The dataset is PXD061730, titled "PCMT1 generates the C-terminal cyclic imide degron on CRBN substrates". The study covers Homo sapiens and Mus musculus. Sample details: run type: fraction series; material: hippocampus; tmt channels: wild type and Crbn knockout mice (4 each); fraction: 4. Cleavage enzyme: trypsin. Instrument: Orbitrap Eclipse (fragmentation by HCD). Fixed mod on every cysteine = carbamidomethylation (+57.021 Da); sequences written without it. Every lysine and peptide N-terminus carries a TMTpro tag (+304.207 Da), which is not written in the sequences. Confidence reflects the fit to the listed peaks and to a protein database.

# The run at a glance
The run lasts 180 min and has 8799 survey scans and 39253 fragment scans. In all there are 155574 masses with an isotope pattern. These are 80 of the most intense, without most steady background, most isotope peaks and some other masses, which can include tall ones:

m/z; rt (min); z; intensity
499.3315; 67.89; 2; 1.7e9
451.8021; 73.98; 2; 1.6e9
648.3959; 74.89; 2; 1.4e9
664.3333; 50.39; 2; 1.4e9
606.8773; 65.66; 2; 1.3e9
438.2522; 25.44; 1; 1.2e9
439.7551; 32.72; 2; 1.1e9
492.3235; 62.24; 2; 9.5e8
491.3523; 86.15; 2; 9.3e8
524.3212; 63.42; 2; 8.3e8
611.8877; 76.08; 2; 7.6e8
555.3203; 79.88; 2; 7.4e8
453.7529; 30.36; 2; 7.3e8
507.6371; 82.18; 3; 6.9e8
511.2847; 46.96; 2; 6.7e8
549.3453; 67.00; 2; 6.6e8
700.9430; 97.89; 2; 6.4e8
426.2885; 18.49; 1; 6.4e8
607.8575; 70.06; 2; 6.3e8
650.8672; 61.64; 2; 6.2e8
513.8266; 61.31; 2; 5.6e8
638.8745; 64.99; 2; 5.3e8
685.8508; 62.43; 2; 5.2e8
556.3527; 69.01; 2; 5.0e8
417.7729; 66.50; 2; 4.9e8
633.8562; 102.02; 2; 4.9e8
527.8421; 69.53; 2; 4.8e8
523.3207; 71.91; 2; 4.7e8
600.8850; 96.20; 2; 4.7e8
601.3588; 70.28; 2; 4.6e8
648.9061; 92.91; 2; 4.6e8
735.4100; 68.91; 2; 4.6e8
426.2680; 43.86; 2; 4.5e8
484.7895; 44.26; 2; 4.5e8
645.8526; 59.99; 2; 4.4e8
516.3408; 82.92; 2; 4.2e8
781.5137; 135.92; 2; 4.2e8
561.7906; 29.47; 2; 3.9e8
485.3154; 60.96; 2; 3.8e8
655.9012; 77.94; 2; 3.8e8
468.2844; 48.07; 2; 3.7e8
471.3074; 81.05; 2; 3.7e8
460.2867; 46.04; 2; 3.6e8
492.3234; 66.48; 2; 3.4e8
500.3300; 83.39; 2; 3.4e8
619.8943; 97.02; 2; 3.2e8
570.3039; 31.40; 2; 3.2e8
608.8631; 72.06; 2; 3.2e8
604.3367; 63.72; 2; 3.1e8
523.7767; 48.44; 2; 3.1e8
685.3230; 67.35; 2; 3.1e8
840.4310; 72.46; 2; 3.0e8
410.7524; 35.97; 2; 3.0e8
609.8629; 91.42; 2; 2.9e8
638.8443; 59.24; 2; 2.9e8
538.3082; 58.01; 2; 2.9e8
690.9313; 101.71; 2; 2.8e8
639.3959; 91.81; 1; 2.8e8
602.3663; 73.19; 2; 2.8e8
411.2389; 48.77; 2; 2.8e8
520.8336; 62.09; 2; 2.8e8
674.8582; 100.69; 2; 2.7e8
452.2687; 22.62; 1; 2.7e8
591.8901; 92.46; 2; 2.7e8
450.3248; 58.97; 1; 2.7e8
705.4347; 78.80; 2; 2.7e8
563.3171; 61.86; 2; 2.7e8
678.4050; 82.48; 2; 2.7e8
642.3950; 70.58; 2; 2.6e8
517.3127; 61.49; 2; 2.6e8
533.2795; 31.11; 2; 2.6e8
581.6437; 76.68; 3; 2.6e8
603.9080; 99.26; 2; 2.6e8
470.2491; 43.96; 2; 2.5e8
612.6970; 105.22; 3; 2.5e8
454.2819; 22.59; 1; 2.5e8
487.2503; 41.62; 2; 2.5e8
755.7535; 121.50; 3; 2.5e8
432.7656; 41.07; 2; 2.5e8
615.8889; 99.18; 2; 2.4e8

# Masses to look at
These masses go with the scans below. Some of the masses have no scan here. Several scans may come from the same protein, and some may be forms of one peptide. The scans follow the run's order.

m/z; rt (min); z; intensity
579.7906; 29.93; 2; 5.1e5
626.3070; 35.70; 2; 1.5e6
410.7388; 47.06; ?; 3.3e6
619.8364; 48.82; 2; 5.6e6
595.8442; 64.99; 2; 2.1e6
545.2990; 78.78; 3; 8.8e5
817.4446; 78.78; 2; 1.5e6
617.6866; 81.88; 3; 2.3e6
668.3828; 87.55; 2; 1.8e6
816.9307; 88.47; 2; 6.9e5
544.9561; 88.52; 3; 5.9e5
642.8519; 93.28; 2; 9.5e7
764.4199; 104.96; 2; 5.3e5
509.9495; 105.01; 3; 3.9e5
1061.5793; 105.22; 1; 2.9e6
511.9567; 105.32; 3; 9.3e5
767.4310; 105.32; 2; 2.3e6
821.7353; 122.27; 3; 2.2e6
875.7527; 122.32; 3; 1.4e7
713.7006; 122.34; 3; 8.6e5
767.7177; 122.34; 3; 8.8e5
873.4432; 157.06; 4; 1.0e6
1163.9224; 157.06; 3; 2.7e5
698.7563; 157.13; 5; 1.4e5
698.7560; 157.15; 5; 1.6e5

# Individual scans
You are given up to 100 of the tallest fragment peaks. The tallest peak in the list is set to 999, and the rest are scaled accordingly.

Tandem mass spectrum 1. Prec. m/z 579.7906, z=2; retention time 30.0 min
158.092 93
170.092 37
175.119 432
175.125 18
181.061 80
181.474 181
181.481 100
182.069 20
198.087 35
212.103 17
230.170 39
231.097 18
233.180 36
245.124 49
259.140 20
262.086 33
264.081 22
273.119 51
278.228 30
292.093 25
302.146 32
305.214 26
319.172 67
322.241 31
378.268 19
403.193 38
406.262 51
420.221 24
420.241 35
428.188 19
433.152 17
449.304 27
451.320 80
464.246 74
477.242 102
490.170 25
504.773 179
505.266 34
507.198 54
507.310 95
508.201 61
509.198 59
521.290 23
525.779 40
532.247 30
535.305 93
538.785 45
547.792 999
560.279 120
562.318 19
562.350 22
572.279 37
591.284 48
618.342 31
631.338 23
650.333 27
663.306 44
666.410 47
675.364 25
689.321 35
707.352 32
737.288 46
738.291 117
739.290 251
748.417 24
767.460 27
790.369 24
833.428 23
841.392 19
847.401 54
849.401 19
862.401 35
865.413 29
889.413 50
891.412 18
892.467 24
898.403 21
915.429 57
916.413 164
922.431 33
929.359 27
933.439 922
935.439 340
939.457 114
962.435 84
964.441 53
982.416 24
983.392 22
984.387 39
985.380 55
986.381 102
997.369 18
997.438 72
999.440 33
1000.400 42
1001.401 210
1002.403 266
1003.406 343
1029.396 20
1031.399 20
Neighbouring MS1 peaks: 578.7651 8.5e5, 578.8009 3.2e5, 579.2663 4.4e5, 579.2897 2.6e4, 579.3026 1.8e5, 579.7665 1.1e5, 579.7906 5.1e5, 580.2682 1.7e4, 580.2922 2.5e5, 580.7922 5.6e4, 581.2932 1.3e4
Likeliest peptide: TEM(+15.99)GTGSR
Posterior probability: 0.85
Source protein: Protein capicua homolog (Cic, Q924A2)
Fragment matches: {"158.092": "y1-NH3", "175.119": "y1", "245.124": "y2-NH3", "302.146": "y3-NH3", "305.214": "intact tag", "319.172": "y3", "378.268": "a1", "403.193": "y4-NH3", "406.262": "b1", "420.221": "y4", "477.242": "y5", "507.310": "a2", "535.305": "b2", "547.792": "parent-CH4SO(2+)", "560.279": "y6-CH4SO", "618.342": "b3-CH4SO", "675.364": "b4-CH4SO", "689.321": "y7-CH4SO", "833.428": "b6-CH4SO"}
Probably mixed in: DTEGCDR (2+), giving y4 507.198, b2 521.290, b3 650.333, b4 707.352, y6 737.288, b6 982.416

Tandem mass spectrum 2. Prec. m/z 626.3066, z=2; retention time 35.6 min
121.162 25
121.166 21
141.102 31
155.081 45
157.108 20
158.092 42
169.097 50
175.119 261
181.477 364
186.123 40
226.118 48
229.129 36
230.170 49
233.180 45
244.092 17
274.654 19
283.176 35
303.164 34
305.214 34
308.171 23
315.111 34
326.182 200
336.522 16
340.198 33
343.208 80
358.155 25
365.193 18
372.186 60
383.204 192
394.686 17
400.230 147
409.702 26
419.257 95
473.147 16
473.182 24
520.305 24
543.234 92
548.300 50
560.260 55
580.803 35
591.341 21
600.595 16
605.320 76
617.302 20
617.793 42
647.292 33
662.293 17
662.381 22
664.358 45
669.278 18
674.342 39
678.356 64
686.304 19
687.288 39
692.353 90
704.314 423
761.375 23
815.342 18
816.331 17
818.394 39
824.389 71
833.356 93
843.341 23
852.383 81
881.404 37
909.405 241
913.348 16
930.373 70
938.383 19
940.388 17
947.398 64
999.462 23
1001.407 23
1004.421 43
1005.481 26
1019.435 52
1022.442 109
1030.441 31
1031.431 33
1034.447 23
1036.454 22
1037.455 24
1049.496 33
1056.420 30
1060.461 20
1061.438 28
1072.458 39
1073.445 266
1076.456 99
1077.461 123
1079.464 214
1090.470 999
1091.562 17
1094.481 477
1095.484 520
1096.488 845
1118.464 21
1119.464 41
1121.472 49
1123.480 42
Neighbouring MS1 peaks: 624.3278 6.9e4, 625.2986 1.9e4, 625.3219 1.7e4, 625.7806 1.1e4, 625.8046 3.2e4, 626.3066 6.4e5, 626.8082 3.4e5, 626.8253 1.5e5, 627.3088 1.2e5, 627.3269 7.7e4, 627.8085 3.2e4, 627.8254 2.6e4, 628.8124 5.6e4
Likeliest peptide: NEGSCGPAR
Posterior probability: 0.99
Source protein: StAR-related lipid transfer protein 7, mitochondrial (Stard7, Q8R1R3)
Fragment matches: {"157.108": "y1-H2O", "158.092": "y1-NH3", "175.119": "y1", "226.118": "GPA internal", "229.129": "y2-NH3", "305.214": "intact tag", "315.111": "CGP internal", "326.182": "y3-NH3", "343.208": "y3", "383.204": "y4-NH3", "400.230": "y4", "419.257": "b1", "520.305": "a2", "543.234": "y5-NH3", "548.300": "b2", "560.260": "y5", "605.320": "b3", "617.302": "parent-H2O(2+)", "617.793": "parent-NH3(2+)", "647.292": "y6", "664.358": "a4", "674.342": "b4-H2O", "686.304": "y7-H2O", "687.288": "y7-NH3", "692.353": "b4", "704.314": "y7", "815.342": "y8-H2O", "816.331": "y8-NH3", "824.389": "a5", "833.356": "y8", "852.383": "b5", "881.404": "a6", "909.405": "b6", "1060.461": "b8-NH3"}

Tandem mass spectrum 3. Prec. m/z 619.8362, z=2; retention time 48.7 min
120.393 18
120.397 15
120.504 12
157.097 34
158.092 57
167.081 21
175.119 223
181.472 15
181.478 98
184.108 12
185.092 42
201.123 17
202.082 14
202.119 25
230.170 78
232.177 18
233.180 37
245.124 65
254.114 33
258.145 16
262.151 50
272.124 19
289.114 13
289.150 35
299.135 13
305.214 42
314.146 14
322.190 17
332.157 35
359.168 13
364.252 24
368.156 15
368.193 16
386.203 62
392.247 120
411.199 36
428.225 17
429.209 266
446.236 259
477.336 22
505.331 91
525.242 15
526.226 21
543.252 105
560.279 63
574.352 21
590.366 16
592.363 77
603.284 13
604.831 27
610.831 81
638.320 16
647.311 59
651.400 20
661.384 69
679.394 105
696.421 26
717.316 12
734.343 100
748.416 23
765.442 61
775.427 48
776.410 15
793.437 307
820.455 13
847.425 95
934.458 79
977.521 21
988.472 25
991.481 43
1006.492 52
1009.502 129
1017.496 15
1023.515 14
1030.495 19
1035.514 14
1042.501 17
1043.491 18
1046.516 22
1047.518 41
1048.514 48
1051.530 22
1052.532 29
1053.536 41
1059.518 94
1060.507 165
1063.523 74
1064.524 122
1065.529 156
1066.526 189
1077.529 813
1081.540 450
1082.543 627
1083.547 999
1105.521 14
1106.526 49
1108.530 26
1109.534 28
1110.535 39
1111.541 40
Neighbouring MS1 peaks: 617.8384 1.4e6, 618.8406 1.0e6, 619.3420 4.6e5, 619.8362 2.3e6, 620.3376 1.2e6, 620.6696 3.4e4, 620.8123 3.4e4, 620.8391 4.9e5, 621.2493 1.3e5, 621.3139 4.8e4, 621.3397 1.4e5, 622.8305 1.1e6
Likeliest peptide: SLSSNPSSR
Posterior probability: 0.99
Source protein: Microtubule-associated serine/threonine-protein kinase 1 (Mast1, Q9R1L5) (or a close relative)
Fragment matches: {"158.092": "y1-NH3", "175.119": "y1", "245.124": "y2-NH3", "254.114": "PSS-H2O internal", "262.151": "y2", "272.124": "PSS internal", "289.114": "SSN internal", "299.135": "SNP internal", "305.214": "intact tag", "332.157": "y3-NH3", "364.252": "a1", "392.247": "b1", "428.225": "y4-H2O", "429.209": "y4-NH3", "446.236": "y4", "477.336": "a2", "505.331": "b2", "543.252": "y5-NH3", "560.279": "y5", "574.352": "b3-H2O", "592.363": "b3", "610.831": "parent-H2O(2+)", "647.311": "y6", "651.400": "a4", "661.384": "b4-H2O", "679.394": "b4", "717.316": "y7-NH3", "734.343": "y7", "765.442": "a5", "775.427": "b5-H2O", "776.410": "b5-NH3", "793.437": "b5", "847.425": "y8", "977.521": "b7", "1047.518": "b8-NH3", "1048.514": "b8-NH3 iso1"}

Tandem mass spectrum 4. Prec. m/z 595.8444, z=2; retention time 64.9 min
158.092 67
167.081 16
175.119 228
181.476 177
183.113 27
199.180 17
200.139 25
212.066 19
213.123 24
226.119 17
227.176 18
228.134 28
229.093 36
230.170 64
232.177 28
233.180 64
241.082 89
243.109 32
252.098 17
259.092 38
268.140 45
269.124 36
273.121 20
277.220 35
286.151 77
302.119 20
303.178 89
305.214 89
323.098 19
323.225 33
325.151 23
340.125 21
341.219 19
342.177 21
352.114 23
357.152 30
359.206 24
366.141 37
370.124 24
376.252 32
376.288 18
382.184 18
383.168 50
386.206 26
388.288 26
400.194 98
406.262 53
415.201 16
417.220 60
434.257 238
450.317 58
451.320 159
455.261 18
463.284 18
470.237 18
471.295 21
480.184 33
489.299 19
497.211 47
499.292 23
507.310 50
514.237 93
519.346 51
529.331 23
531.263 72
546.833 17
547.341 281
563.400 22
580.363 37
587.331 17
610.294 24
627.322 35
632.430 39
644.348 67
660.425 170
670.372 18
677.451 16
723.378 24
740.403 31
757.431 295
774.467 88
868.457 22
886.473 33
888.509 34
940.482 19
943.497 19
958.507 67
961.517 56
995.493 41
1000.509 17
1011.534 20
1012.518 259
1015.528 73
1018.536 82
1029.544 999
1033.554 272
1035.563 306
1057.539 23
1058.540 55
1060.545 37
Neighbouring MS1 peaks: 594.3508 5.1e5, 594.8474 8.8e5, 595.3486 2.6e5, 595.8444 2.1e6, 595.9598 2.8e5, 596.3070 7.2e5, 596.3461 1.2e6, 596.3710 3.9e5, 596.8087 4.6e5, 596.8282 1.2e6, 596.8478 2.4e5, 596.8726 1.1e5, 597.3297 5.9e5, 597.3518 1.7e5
Likeliest peptide: ELLNNQR
Posterior probability: 0.99
Source protein: SH3 and PX domain-containing protein 2B (Sh3pxd2b, A2AAY5)
Fragment matches: {"158.092": "y1-NH3", "175.119": "y1", "286.151": "y2-NH3", "303.178": "y2", "305.214": "intact tag", "341.219": "LLN internal", "342.177": "LNN internal", "357.152": "NNQ internal", "400.194": "y3-NH3", "406.262": "a1", "417.220": "y3", "434.257": "b1", "455.261": "LLNN internal", "470.237": "LNNQ internal", "514.237": "y4-NH3", "519.346": "a2", "529.331": "b2-H2O", "531.263": "y4", "547.341": "b2", "587.331": "parent-NH3(2+)", "627.322": "y5-NH3", "632.430": "a3", "644.348": "y5", "660.425": "b3", "740.403": "y6-NH3", "757.431": "y6", "774.467": "b4", "888.509": "b5"}

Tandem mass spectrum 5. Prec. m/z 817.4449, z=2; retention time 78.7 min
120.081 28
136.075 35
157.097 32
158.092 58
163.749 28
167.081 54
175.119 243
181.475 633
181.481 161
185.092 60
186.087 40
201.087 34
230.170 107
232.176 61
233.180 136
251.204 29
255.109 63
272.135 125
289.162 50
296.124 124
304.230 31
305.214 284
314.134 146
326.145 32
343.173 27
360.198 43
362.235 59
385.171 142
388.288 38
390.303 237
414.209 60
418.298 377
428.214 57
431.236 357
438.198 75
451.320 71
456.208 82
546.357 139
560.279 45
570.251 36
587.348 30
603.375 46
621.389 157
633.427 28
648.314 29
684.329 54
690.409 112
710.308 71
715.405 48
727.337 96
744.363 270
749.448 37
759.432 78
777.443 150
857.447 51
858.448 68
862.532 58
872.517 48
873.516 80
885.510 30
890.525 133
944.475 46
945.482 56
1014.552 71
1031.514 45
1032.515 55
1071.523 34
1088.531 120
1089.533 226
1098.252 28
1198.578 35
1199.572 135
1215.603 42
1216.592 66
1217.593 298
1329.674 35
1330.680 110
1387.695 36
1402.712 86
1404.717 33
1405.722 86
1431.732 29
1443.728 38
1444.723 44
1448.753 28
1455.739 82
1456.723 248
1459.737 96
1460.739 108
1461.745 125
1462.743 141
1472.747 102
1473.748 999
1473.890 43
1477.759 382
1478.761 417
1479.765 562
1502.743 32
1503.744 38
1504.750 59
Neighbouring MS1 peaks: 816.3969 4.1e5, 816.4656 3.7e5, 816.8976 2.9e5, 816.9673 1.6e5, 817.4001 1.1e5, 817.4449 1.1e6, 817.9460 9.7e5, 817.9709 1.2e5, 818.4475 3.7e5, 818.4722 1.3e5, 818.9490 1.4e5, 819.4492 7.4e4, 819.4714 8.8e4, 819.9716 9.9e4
Likeliest peptide: LQGSSLPSEAANR
Posterior probability: 0.99
Source protein: Trafficking protein particle complex subunit 9 (Trappc9, Q3U0M1)
Fragment matches: {"158.092": "y1-NH3", "175.119": "y1", "272.135": "y2-NH3", "289.162": "y2", "296.124": "PSE-H2O internal", "305.214": "intact tag", "314.134": "PSE internal", "343.173": "y3-NH3", "360.198": "y3", "385.171": "PSEA internal", "390.303": "a1", "414.209": "y4-NH3", "418.298": "b1", "431.236": "y4", "456.208": "PSEAA internal", "546.357": "b2", "560.279": "y5", "570.251": "PSEAAN internal", "603.375": "b3", "690.409": "b4", "727.337": "y7-NH3", "744.363": "y7", "749.448": "a5", "759.432": "b5-H2O", "777.443": "b5", "857.447": "y8", "862.532": "a6", "872.517": "b6-H2O", "890.525": "b6", "944.475": "y9", "1031.514": "y10", "1032.515": "y10 iso1", "1088.531": "y11", "1198.578": "y12-H2O", "1199.572": "y12-NH3", "1216.592": "y12"}

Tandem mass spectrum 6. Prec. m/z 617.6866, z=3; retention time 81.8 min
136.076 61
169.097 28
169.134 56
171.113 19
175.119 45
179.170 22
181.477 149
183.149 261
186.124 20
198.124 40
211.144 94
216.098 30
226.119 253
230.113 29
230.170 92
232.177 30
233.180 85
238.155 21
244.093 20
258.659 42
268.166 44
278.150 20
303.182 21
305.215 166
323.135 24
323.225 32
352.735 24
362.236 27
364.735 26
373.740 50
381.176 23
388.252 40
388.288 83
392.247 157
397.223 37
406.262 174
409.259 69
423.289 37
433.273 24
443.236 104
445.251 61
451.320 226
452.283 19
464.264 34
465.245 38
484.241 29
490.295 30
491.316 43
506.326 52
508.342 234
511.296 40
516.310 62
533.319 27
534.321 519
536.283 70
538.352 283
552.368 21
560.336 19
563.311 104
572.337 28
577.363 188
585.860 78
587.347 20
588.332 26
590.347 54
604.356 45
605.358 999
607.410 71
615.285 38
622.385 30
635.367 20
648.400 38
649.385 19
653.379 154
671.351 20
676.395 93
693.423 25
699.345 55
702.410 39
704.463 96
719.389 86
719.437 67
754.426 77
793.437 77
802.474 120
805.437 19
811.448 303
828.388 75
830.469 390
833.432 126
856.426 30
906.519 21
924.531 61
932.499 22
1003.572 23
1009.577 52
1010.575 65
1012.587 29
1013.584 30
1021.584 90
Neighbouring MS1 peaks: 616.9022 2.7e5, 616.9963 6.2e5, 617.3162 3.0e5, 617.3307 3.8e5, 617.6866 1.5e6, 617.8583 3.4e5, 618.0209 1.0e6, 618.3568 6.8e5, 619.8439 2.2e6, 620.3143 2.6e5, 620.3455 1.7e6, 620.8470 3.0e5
Likeliest peptide: TQAPQPLGTDSK
Posterior probability: 0.99
Source protein: Microtubule-associated serine/threonine-protein kinase 1 (Mast1, Q9R1L5)
Fragment matches: {"169.097": "AP internal", "171.113": "LG internal", "183.149": "PL-CO internal", "198.124": "PQ-CO internal", "211.144": "PL internal", "226.119": "PQ internal", "268.166": "PLG internal", "305.215": "intact tag", "397.223": "y5-H2O(2+)", "406.262": "b1", "451.320": "y1", "484.241": "PLGTD internal", "506.326": "a2", "511.296": "y7(2+)", "516.310": "b2-H2O", "534.321": "b2", "538.352": "y2", "577.363": "a3", "587.347": "b3-H2O", "588.332": "b3-NH3", "605.358": "b3", "635.367": "y3-H2O", "653.379": "y3", "702.410": "b4", "754.426": "y4", "793.437": "y5-H2O", "802.474": "a5", "811.448": "y5", "830.469": "b5", "906.519": "y6-H2O", "924.531": "y6", "1003.572": "y7-H2O", "1021.584": "y7"}

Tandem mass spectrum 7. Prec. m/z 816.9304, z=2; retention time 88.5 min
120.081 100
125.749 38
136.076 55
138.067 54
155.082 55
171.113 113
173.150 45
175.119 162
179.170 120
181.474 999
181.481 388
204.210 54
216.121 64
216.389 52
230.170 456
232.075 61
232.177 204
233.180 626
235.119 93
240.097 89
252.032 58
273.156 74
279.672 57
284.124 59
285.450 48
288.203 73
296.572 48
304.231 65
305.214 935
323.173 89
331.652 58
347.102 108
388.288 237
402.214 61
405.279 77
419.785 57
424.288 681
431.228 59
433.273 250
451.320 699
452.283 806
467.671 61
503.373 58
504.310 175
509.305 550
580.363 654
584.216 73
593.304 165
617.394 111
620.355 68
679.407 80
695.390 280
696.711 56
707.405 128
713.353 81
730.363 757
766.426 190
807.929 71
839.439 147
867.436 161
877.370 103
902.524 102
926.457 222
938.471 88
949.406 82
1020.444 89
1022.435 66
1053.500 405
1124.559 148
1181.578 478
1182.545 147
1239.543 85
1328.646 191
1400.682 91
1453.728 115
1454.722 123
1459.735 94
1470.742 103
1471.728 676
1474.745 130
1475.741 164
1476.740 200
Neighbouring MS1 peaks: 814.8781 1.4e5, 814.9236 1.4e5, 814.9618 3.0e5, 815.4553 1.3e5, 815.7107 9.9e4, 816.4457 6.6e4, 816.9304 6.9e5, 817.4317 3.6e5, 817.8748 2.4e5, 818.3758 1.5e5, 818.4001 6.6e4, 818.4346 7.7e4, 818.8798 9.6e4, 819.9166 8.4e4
Likeliest peptide: FGPTCADEK
Posterior probability: 0.99
Source protein: Agrin (Agrn, A2ASQ1)
Fragment matches: {"120.081": "Imm-F", "305.214": "intact tag", "347.102": "CAD internal", "424.288": "a1", "451.320": "y1", "452.283": "b1", "509.305": "b2", "580.363": "y2", "679.407": "a4", "695.390": "y3", "707.405": "b4", "766.426": "y4", "807.929": "parent-H2O(2+)", "839.439": "a5", "867.436": "b5", "926.457": "y5", "938.471": "b6", "1053.500": "b7", "1124.559": "y7", "1181.578": "y8", "1182.545": "b8"}

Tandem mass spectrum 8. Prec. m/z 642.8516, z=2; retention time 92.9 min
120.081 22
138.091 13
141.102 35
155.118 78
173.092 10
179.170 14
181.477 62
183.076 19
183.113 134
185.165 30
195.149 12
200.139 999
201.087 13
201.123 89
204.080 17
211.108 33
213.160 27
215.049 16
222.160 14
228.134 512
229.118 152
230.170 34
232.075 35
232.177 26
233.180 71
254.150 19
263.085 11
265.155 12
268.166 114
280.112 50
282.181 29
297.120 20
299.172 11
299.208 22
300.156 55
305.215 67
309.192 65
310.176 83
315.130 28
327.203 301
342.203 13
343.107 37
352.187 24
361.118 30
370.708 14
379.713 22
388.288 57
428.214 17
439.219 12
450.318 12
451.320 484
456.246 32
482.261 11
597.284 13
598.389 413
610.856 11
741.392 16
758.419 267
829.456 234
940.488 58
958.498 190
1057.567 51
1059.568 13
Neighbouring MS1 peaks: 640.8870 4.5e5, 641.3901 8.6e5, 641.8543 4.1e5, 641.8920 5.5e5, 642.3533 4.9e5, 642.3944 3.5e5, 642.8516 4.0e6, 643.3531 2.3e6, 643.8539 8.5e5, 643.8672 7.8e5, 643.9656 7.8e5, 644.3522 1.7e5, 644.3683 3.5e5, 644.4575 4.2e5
Likeliest peptide: unknown

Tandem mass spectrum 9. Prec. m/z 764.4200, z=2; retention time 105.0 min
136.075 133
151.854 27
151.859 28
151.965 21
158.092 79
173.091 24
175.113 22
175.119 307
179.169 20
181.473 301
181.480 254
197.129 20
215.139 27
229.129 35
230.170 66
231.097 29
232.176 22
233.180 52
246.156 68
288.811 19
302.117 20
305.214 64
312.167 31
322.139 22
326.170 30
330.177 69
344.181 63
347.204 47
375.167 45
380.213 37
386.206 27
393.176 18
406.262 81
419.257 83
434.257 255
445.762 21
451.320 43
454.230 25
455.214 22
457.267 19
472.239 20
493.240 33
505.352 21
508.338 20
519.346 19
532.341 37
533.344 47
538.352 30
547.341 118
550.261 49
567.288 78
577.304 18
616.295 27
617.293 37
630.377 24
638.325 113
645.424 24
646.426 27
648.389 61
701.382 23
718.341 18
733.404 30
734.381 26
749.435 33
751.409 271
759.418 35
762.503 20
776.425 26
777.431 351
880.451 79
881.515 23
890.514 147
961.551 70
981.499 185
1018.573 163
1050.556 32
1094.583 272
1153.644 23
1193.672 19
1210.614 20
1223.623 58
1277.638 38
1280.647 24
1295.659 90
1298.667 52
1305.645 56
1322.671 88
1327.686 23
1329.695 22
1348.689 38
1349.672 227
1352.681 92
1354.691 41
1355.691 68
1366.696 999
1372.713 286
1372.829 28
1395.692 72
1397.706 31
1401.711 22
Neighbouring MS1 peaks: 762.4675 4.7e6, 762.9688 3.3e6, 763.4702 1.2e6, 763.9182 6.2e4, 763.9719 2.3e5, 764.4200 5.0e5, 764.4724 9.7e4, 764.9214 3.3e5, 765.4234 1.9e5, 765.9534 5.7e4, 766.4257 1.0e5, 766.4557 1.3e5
Likeliest peptide: EITELAGYTAR
Posterior probability: 0.99
Source protein: ATP-binding cassette sub-family D member 2 (Abcd2, Q61285)
Fragment matches: {"136.075": "Imm-Y", "158.092": "y1-NH3", "173.091": "TA internal", "175.119": "y1", "197.129": "IT-H2O internal", "215.139": "IT internal", "229.129": "y2-NH3", "231.097": "TE internal", "246.156": "y2", "305.214": "intact tag", "322.139": "GYT internal", "326.170": "ITE-H2O internal", "330.177": "y3-NH3", "344.181": "ITE internal", "347.204": "y3", "393.176": "AGYT internal", "406.262": "a1", "434.257": "b1", "457.267": "ITEL internal", "493.240": "y4-NH3", "519.346": "a2", "547.341": "b2", "550.261": "y5-NH3", "567.288": "y5", "630.377": "b3-H2O", "638.325": "y6", "648.389": "b3", "733.404": "y7-H2O", "734.381": "y7-NH3", "749.435": "a4", "751.409": "y7", "759.418": "b4-H2O", "777.431": "b4", "880.451": "y8", "890.514": "b5", "961.551": "b6", "981.499": "y9", "1018.573": "b7", "1094.583": "y10"}

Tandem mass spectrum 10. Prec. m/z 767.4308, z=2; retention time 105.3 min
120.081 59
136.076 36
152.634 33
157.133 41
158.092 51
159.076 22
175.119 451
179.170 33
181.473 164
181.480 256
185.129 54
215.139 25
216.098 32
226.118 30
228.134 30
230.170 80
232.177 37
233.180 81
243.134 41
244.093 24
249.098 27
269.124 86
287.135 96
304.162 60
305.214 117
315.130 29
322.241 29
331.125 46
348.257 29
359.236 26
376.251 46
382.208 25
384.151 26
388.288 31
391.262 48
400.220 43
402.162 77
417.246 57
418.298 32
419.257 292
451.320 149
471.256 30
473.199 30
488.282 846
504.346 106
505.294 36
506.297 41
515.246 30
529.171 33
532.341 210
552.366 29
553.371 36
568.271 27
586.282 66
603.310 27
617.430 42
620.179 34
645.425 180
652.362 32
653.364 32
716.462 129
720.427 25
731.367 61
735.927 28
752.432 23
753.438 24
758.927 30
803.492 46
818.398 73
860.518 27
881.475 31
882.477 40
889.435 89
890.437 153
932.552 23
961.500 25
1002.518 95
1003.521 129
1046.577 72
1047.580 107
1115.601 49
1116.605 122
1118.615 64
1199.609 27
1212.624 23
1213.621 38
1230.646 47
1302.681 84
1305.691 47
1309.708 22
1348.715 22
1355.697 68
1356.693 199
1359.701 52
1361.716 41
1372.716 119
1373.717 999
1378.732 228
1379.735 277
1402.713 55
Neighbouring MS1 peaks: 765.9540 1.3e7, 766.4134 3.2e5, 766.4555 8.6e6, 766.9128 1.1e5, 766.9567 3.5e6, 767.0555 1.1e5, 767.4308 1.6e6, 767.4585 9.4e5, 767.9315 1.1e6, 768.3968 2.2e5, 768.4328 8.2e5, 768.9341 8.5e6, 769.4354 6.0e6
Likeliest peptide: NLLASGADAIER
Posterior probability: 0.99
Source protein: ATP-binding cassette sub-family D member 2 (Abcd2, Q61285)
Fragment matches: {"158.092": "y1-NH3", "175.119": "y1", "216.098": "ASG internal", "244.093": "GAD internal", "287.135": "y2-NH3", "304.162": "y2", "305.214": "intact tag", "315.130": "GADA internal", "331.125": "SGAD internal", "391.262": "a1", "400.220": "y3-NH3", "417.246": "y3", "419.257": "b1", "471.256": "y4-NH3", "488.282": "y4", "504.346": "a2", "532.341": "b2", "586.282": "y5-NH3", "603.310": "y5", "617.430": "a3", "645.425": "b3", "716.462": "b4", "731.367": "y7", "803.492": "b5", "818.398": "y8", "860.518": "b6", "889.435": "y9", "1002.518": "y10", "1046.577": "b8", "1115.601": "y11"}

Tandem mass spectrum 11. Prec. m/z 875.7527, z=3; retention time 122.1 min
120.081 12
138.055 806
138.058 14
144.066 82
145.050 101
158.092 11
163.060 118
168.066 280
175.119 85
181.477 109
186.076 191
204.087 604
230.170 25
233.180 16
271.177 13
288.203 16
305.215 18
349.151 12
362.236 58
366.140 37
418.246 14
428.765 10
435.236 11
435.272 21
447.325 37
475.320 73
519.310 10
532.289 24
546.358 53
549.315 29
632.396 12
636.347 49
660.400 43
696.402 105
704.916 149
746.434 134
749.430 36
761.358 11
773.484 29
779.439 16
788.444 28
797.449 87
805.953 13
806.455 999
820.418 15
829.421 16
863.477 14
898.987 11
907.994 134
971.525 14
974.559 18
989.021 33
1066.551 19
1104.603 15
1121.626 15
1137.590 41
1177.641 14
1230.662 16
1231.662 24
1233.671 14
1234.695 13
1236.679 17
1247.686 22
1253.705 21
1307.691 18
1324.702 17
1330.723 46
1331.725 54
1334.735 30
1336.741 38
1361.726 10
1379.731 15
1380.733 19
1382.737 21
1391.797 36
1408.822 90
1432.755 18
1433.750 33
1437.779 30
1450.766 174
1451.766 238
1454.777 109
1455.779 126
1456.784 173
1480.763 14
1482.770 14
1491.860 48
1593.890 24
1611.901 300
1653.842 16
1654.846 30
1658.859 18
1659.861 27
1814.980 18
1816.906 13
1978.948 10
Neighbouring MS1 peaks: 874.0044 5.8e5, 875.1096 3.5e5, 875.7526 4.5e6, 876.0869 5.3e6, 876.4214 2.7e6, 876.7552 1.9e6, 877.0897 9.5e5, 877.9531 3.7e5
Likeliest peptide: GIAN(+1216.42)LSNFIR
Posterior probability: 0.90
Source protein: Tyrosine-protein phosphatase non-receptor type substrate 1 (Sirpa, P97797)
Fragment matches: {"120.081": "Imm-F", "138.055": "HexNAc fragment", "144.066": "HexNAc fragment", "158.092": "y1-NH3", "168.066": "HexNAc-2H2O", "175.119": "y1", "186.076": "HexNAc-H2O", "204.087": "HexNAc", "271.177": "y2-NH3", "288.203": "y2", "305.215": "intact tag", "349.151": "SNF internal", "362.236": "b1", "366.140": "HexHexNAc", "418.246": "y3-NH3", "435.272": "y3", "447.325": "a2", "475.320": "b2", "532.289": "y4-NH3", "546.358": "b3", "549.315": "y4", "636.347": "y5", "660.400": "b4", "704.916": "Y0(2+)", "749.430": "y6", "773.484": "b5", "806.455": "Y1(2+)", "863.477": "y7", "907.994": "Y2(2+)", "974.559": "b7", "989.021": "Y3(2+)", "1104.603": "b8-NH3", "1121.626": "b8", "1408.822": "Y0", "1611.901": "Y1", "1814.980": "Y2"}

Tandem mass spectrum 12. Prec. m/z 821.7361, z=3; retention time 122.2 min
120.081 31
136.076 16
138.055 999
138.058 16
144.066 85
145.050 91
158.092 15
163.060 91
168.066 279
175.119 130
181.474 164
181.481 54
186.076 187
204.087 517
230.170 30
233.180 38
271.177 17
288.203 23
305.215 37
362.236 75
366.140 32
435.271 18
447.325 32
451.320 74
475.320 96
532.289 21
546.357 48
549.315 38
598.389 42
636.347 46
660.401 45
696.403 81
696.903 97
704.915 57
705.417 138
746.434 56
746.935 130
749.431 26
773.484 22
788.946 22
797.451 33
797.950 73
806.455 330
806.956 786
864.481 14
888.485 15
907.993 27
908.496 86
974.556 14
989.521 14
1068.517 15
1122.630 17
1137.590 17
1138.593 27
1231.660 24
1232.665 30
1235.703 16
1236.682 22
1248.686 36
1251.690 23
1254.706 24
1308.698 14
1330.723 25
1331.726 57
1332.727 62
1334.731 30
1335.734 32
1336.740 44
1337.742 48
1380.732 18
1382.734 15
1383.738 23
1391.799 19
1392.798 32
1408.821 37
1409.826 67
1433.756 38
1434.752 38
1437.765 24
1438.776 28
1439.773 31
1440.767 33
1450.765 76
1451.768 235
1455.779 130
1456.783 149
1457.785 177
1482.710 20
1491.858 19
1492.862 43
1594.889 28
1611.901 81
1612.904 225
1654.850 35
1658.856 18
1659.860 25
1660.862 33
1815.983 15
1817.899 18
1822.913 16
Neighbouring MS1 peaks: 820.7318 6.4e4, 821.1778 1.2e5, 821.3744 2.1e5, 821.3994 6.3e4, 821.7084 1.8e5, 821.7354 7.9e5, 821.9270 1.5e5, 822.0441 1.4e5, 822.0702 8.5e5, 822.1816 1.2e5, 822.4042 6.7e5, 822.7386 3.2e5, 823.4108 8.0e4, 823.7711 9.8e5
Likeliest peptide: GIAN(+1054.37)LSNFIR
Posterior probability: 0.90
Source protein: Tyrosine-protein phosphatase non-receptor type substrate 1 (Sirpa, P97797)
Fragment matches: {"120.081": "Imm-F", "138.055": "HexNAc fragment", "144.066": "HexNAc fragment", "158.092": "y1-NH3", "168.066": "HexNAc-2H2O", "175.119": "y1", "186.076": "HexNAc-H2O", "204.087": "HexNAc", "271.177": "y2-NH3", "288.203": "y2", "305.215": "intact tag", "362.236": "b1", "366.140": "HexHexNAc", "435.271": "y3", "447.325": "a2", "475.320": "b2", "532.289": "y4-NH3", "546.357": "b3", "549.315": "y4", "636.347": "y5", "660.401": "b4", "704.915": "Y0(2+)", "749.431": "y6", "773.484": "b5", "806.455": "Y1(2+)", "907.993": "Y2(2+)", "974.556": "b7", "1408.821": "Y0", "1611.901": "Y1"}

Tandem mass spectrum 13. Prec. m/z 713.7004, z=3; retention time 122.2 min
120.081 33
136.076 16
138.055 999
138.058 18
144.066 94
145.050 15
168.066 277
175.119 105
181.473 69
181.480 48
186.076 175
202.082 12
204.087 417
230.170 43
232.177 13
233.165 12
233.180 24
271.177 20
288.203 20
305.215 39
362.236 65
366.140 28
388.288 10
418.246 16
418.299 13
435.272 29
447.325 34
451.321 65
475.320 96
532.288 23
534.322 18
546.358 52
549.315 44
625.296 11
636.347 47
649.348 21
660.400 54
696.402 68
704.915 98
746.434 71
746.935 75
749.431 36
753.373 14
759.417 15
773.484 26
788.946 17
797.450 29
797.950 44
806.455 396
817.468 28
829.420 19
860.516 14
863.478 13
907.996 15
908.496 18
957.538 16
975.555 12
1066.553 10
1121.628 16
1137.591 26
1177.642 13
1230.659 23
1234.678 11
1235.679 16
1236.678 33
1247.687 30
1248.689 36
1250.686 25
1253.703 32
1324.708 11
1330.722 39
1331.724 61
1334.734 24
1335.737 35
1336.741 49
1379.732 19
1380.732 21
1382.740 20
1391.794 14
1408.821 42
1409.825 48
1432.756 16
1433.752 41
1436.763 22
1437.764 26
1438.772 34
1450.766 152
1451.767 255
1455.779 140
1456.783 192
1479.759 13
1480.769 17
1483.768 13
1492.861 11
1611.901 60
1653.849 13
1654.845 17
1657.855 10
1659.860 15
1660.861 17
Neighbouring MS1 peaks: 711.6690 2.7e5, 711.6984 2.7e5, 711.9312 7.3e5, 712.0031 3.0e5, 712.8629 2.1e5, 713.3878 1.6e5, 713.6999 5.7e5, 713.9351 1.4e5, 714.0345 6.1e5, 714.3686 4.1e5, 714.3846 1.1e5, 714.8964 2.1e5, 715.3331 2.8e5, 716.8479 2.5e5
Likeliest peptide: GIAN(+730.26)LSNFIR
Posterior probability: 0.90
Source protein: Tyrosine-protein phosphatase non-receptor type substrate 1 (Sirpa, P97797)
Fragment matches: {"120.081": "Imm-F", "138.055": "HexNAc fragment", "144.066": "HexNAc fragment", "168.066": "HexNAc-2H2O", "175.119": "y1", "186.076": "HexNAc-H2O", "202.082": "SN internal", "204.087": "HexNAc", "271.177": "y2-NH3", "288.203": "y2", "305.215": "intact tag", "362.236": "b1", "366.140": "HexHexNAc", "418.246": "y3-NH3", "435.272": "y3", "447.325": "a2", "475.320": "b2", "532.288": "y4-NH3", "546.358": "b3", "549.315": "y4", "636.347": "y5", "660.400": "b4", "704.915": "Y0(2+)", "749.431": "y6", "773.484": "b5", "806.455": "Y1(2+)", "860.516": "b6", "863.478": "y7", "907.996": "Y2(2+)", "908.496": "Y2(2+) iso1", "957.538": "b7-NH3", "1121.628": "b8", "1408.821": "Y0", "1409.825": "Y0 iso1", "1611.901": "Y1"}

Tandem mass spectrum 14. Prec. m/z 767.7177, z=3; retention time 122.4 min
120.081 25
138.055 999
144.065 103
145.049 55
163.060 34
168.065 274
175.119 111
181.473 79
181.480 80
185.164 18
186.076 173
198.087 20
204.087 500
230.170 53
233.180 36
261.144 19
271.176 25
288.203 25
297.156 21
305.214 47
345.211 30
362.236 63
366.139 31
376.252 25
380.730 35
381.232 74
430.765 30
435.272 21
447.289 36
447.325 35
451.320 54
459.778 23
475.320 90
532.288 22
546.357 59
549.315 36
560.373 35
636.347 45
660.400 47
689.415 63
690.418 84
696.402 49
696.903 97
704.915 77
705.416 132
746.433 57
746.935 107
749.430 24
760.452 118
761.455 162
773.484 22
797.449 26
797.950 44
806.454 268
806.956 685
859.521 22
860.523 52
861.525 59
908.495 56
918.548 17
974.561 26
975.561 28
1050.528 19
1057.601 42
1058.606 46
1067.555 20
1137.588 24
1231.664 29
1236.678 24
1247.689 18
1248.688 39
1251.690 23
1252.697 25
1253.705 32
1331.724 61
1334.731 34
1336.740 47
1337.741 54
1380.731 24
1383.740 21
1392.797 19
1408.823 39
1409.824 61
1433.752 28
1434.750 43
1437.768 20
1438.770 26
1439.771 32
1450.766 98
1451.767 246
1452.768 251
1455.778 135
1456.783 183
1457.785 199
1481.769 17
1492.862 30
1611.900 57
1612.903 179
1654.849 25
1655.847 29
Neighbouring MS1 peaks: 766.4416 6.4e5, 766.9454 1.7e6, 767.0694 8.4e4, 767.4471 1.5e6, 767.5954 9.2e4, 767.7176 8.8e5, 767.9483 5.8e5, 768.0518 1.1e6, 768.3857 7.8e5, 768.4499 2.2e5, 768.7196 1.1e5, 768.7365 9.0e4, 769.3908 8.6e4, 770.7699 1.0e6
Likeliest peptide: GIAN(+892.32)LSNFIR
Posterior probability: 0.90
Source protein: Tyrosine-protein phosphatase non-receptor type substrate 1 (Sirpa, P97797)
Fragment matches: {"120.081": "Imm-F", "138.055": "HexNAc fragment", "144.065": "HexNAc fragment", "168.065": "HexNAc-2H2O", "175.119": "y1", "186.076": "HexNAc-H2O", "204.087": "HexNAc", "271.176": "y2-NH3", "288.203": "y2", "305.214": "intact tag", "362.236": "b1", "366.139": "HexHexNAc", "435.272": "y3", "447.325": "a2", "475.320": "b2", "532.288": "y4-NH3", "546.357": "b3", "549.315": "y4", "636.347": "y5", "660.400": "b4", "704.915": "Y0(2+)", "705.416": "Y0(2+) iso1", "749.430": "y6", "773.484": "b5", "806.454": "Y1(2+)", "860.523": "b6", "974.561": "b7", "975.561": "b7 iso1", "1408.823": "Y0", "1409.824": "Y0 iso1", "1611.900": "Y1"}

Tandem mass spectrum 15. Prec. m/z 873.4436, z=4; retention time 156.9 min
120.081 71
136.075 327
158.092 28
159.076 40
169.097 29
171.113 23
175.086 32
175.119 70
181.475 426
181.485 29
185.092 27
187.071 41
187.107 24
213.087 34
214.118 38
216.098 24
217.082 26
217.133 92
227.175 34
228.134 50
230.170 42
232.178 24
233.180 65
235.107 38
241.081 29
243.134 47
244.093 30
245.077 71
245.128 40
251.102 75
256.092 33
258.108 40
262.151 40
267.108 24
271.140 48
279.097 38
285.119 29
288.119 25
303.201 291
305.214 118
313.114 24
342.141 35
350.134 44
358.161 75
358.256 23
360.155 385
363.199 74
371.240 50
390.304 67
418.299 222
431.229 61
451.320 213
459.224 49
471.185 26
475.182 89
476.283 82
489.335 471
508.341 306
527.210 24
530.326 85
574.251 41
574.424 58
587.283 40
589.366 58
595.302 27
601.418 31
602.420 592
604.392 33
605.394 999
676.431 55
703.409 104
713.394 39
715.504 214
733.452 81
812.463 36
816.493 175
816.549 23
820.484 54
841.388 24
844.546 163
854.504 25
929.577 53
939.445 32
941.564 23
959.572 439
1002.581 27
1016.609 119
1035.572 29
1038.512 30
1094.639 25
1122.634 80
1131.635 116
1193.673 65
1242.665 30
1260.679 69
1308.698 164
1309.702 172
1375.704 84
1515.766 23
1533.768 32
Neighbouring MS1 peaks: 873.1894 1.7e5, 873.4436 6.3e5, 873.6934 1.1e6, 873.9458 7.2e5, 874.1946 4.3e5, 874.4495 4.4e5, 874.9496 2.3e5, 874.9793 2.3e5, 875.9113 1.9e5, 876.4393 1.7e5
Likeliest peptide: LAILEDYADPFDVQETGEGSGGTSGAPGK selected as M+1
Posterior probability: 0.99
Source protein: Src homology 2 domain containing F (Shf, A2AQ87)
Fragment matches: {"120.081": "Imm-F", "136.075": "Imm-Y", "159.076": "TG internal", "169.097": "AP internal", "185.092": "DP-CO internal", "187.071": "AD internal", "213.087": "DP internal", "216.098": "GGT internal", "217.082": "ED-CO internal", "217.133": "PF-CO internal", "227.175": "IL internal", "228.134": "VQ internal", "235.107": "YA internal", "243.134": "LE internal", "244.093": "GEG internal", "245.077": "ED internal", "245.128": "PF internal", "251.102": "DY-CO internal", "258.108": "QE internal", "279.097": "DY internal", "288.119": "ETG internal", "303.201": "y3(2+)", "305.214": "intact tag", "350.134": "DYA internal", "358.161": "LED internal", "360.155": "DPF internal", "390.304": "a1", "418.299": "b1", "451.320": "y1", "459.224": "PFDV internal", "475.182": "DPFD internal", "489.335": "b2", "508.341": "y2", "574.424": "a3", "587.283": "PFDVQ internal", "602.420": "b3", "605.394": "y3", "676.431": "y4", "715.504": "b4", "733.452": "y5", "816.549": "a5", "820.484": "y6", "844.546": "b5", "941.564": "b6-H2O", "959.572": "b6", "1035.572": "y9", "1094.639": "a7", "1122.634": "b7", "1193.673": "b8", "1308.698": "b9", "1309.702": "b9 iso1"}

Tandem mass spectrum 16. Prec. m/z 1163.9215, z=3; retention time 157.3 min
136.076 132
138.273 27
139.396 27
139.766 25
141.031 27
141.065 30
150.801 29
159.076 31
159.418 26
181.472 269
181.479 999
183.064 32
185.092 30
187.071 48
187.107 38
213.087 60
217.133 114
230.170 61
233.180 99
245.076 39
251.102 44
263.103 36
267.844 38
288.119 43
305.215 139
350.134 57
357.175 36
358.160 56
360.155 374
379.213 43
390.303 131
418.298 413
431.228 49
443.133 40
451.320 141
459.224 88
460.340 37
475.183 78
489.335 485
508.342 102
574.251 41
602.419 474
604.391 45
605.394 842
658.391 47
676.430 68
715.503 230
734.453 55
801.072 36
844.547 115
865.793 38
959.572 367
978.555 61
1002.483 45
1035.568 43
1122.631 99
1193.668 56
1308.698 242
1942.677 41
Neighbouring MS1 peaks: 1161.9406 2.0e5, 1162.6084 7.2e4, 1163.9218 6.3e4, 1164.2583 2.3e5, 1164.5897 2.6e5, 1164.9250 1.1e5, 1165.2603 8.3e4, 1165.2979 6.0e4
Likeliest peptide: LAILEDYADPFDVQETGEGSGGTSGAPGK
Posterior probability: 0.99
Source protein: Src homology 2 domain containing F (Shf, A2AQ87)
Fragment matches: {"136.076": "Imm-Y", "141.065": "TG-H2O internal", "159.076": "TG internal", "185.092": "DP-CO internal", "187.071": "AD internal", "213.087": "DP internal", "245.076": "ED internal", "263.103": "FD internal", "288.119": "ETG internal", "305.215": "intact tag", "350.134": "DYA internal", "357.175": "VQE internal", "358.160": "LED internal", "360.155": "DPF internal", "390.303": "a1", "418.298": "b1", "451.320": "y1", "459.224": "PFDV internal", "475.183": "DPFD internal", "489.335": "b2", "508.342": "y2", "602.419": "b3", "605.394": "y3", "676.430": "y4", "715.503": "b4", "844.547": "b5", "959.572": "b6", "978.555": "y8", "1035.568": "y9", "1122.631": "b7", "1193.668": "b8", "1308.698": "b9"}

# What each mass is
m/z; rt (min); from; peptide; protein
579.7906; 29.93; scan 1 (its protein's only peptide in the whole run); TEM(+15.99)GTGSR; Cic (rests on one peptide)
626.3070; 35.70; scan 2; NEGSCGPAR; Stard7
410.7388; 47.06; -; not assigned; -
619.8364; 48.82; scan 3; SLSSNPSSR; Mast1 (or a close relative)
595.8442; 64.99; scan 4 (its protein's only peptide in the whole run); ELLNNQR; Sh3pxd2b (rests on one peptide)
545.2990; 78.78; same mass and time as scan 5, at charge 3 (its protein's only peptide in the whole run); LQGSSLPSEAANR; Trappc9 (rests on one peptide)
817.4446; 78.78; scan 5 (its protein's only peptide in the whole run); LQGSSLPSEAANR; Trappc9 (rests on one peptide)
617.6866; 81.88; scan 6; TQAPQPLGTDSK; Mast1
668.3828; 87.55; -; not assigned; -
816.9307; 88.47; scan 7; FGPTCADEK; Agrn
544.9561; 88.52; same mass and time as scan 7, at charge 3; FGPTCADEK; Agrn
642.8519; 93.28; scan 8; not assigned; -
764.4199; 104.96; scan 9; EITELAGYTAR; Abcd2
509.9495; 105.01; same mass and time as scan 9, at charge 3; EITELAGYTAR; Abcd2
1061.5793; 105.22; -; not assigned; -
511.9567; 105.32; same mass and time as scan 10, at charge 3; NLLASGADAIER; Abcd2
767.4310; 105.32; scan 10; NLLASGADAIER; Abcd2
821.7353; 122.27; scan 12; GIAN(+1054.37)LSNFIR; Sirpa
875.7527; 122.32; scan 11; GIAN(+1216.42)LSNFIR; Sirpa
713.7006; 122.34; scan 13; GIAN(+730.26)LSNFIR; Sirpa
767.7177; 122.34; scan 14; GIAN(+892.32)LSNFIR; Sirpa
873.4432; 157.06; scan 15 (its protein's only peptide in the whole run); LAILEDYADPFDVQETGEGSGGTSGAPGK selected as M+1; Shf (rests on one peptide)
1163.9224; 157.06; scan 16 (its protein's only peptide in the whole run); LAILEDYADPFDVQETGEGSGGTSGAPGK; Shf (rests on one peptide)
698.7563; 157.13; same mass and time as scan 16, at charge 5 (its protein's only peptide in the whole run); LAILEDYADPFDVQETGEGSGGTSGAPGK; Shf (rests on one peptide)
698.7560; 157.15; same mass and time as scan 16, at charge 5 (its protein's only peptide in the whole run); LAILEDYADPFDVQETGEGSGGTSGAPGK; Shf (rests on one peptide)

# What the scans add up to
- Scans 3 and 6: 2 peptides of Microtubule-associated serine/threonine-protein kinase 1 (Mast1, Q9R1L5). These scans cover residues 943-951 and 1448-1459 of its 1570 residues. 1 of the peptides could also come from a close relative.
- Scans 9 and 10: 2 peptides of ATP-binding cassette sub-family D member 2 (Abcd2, Q61285). These scans cover residues 396-407 and 414-424 of its 741 residues.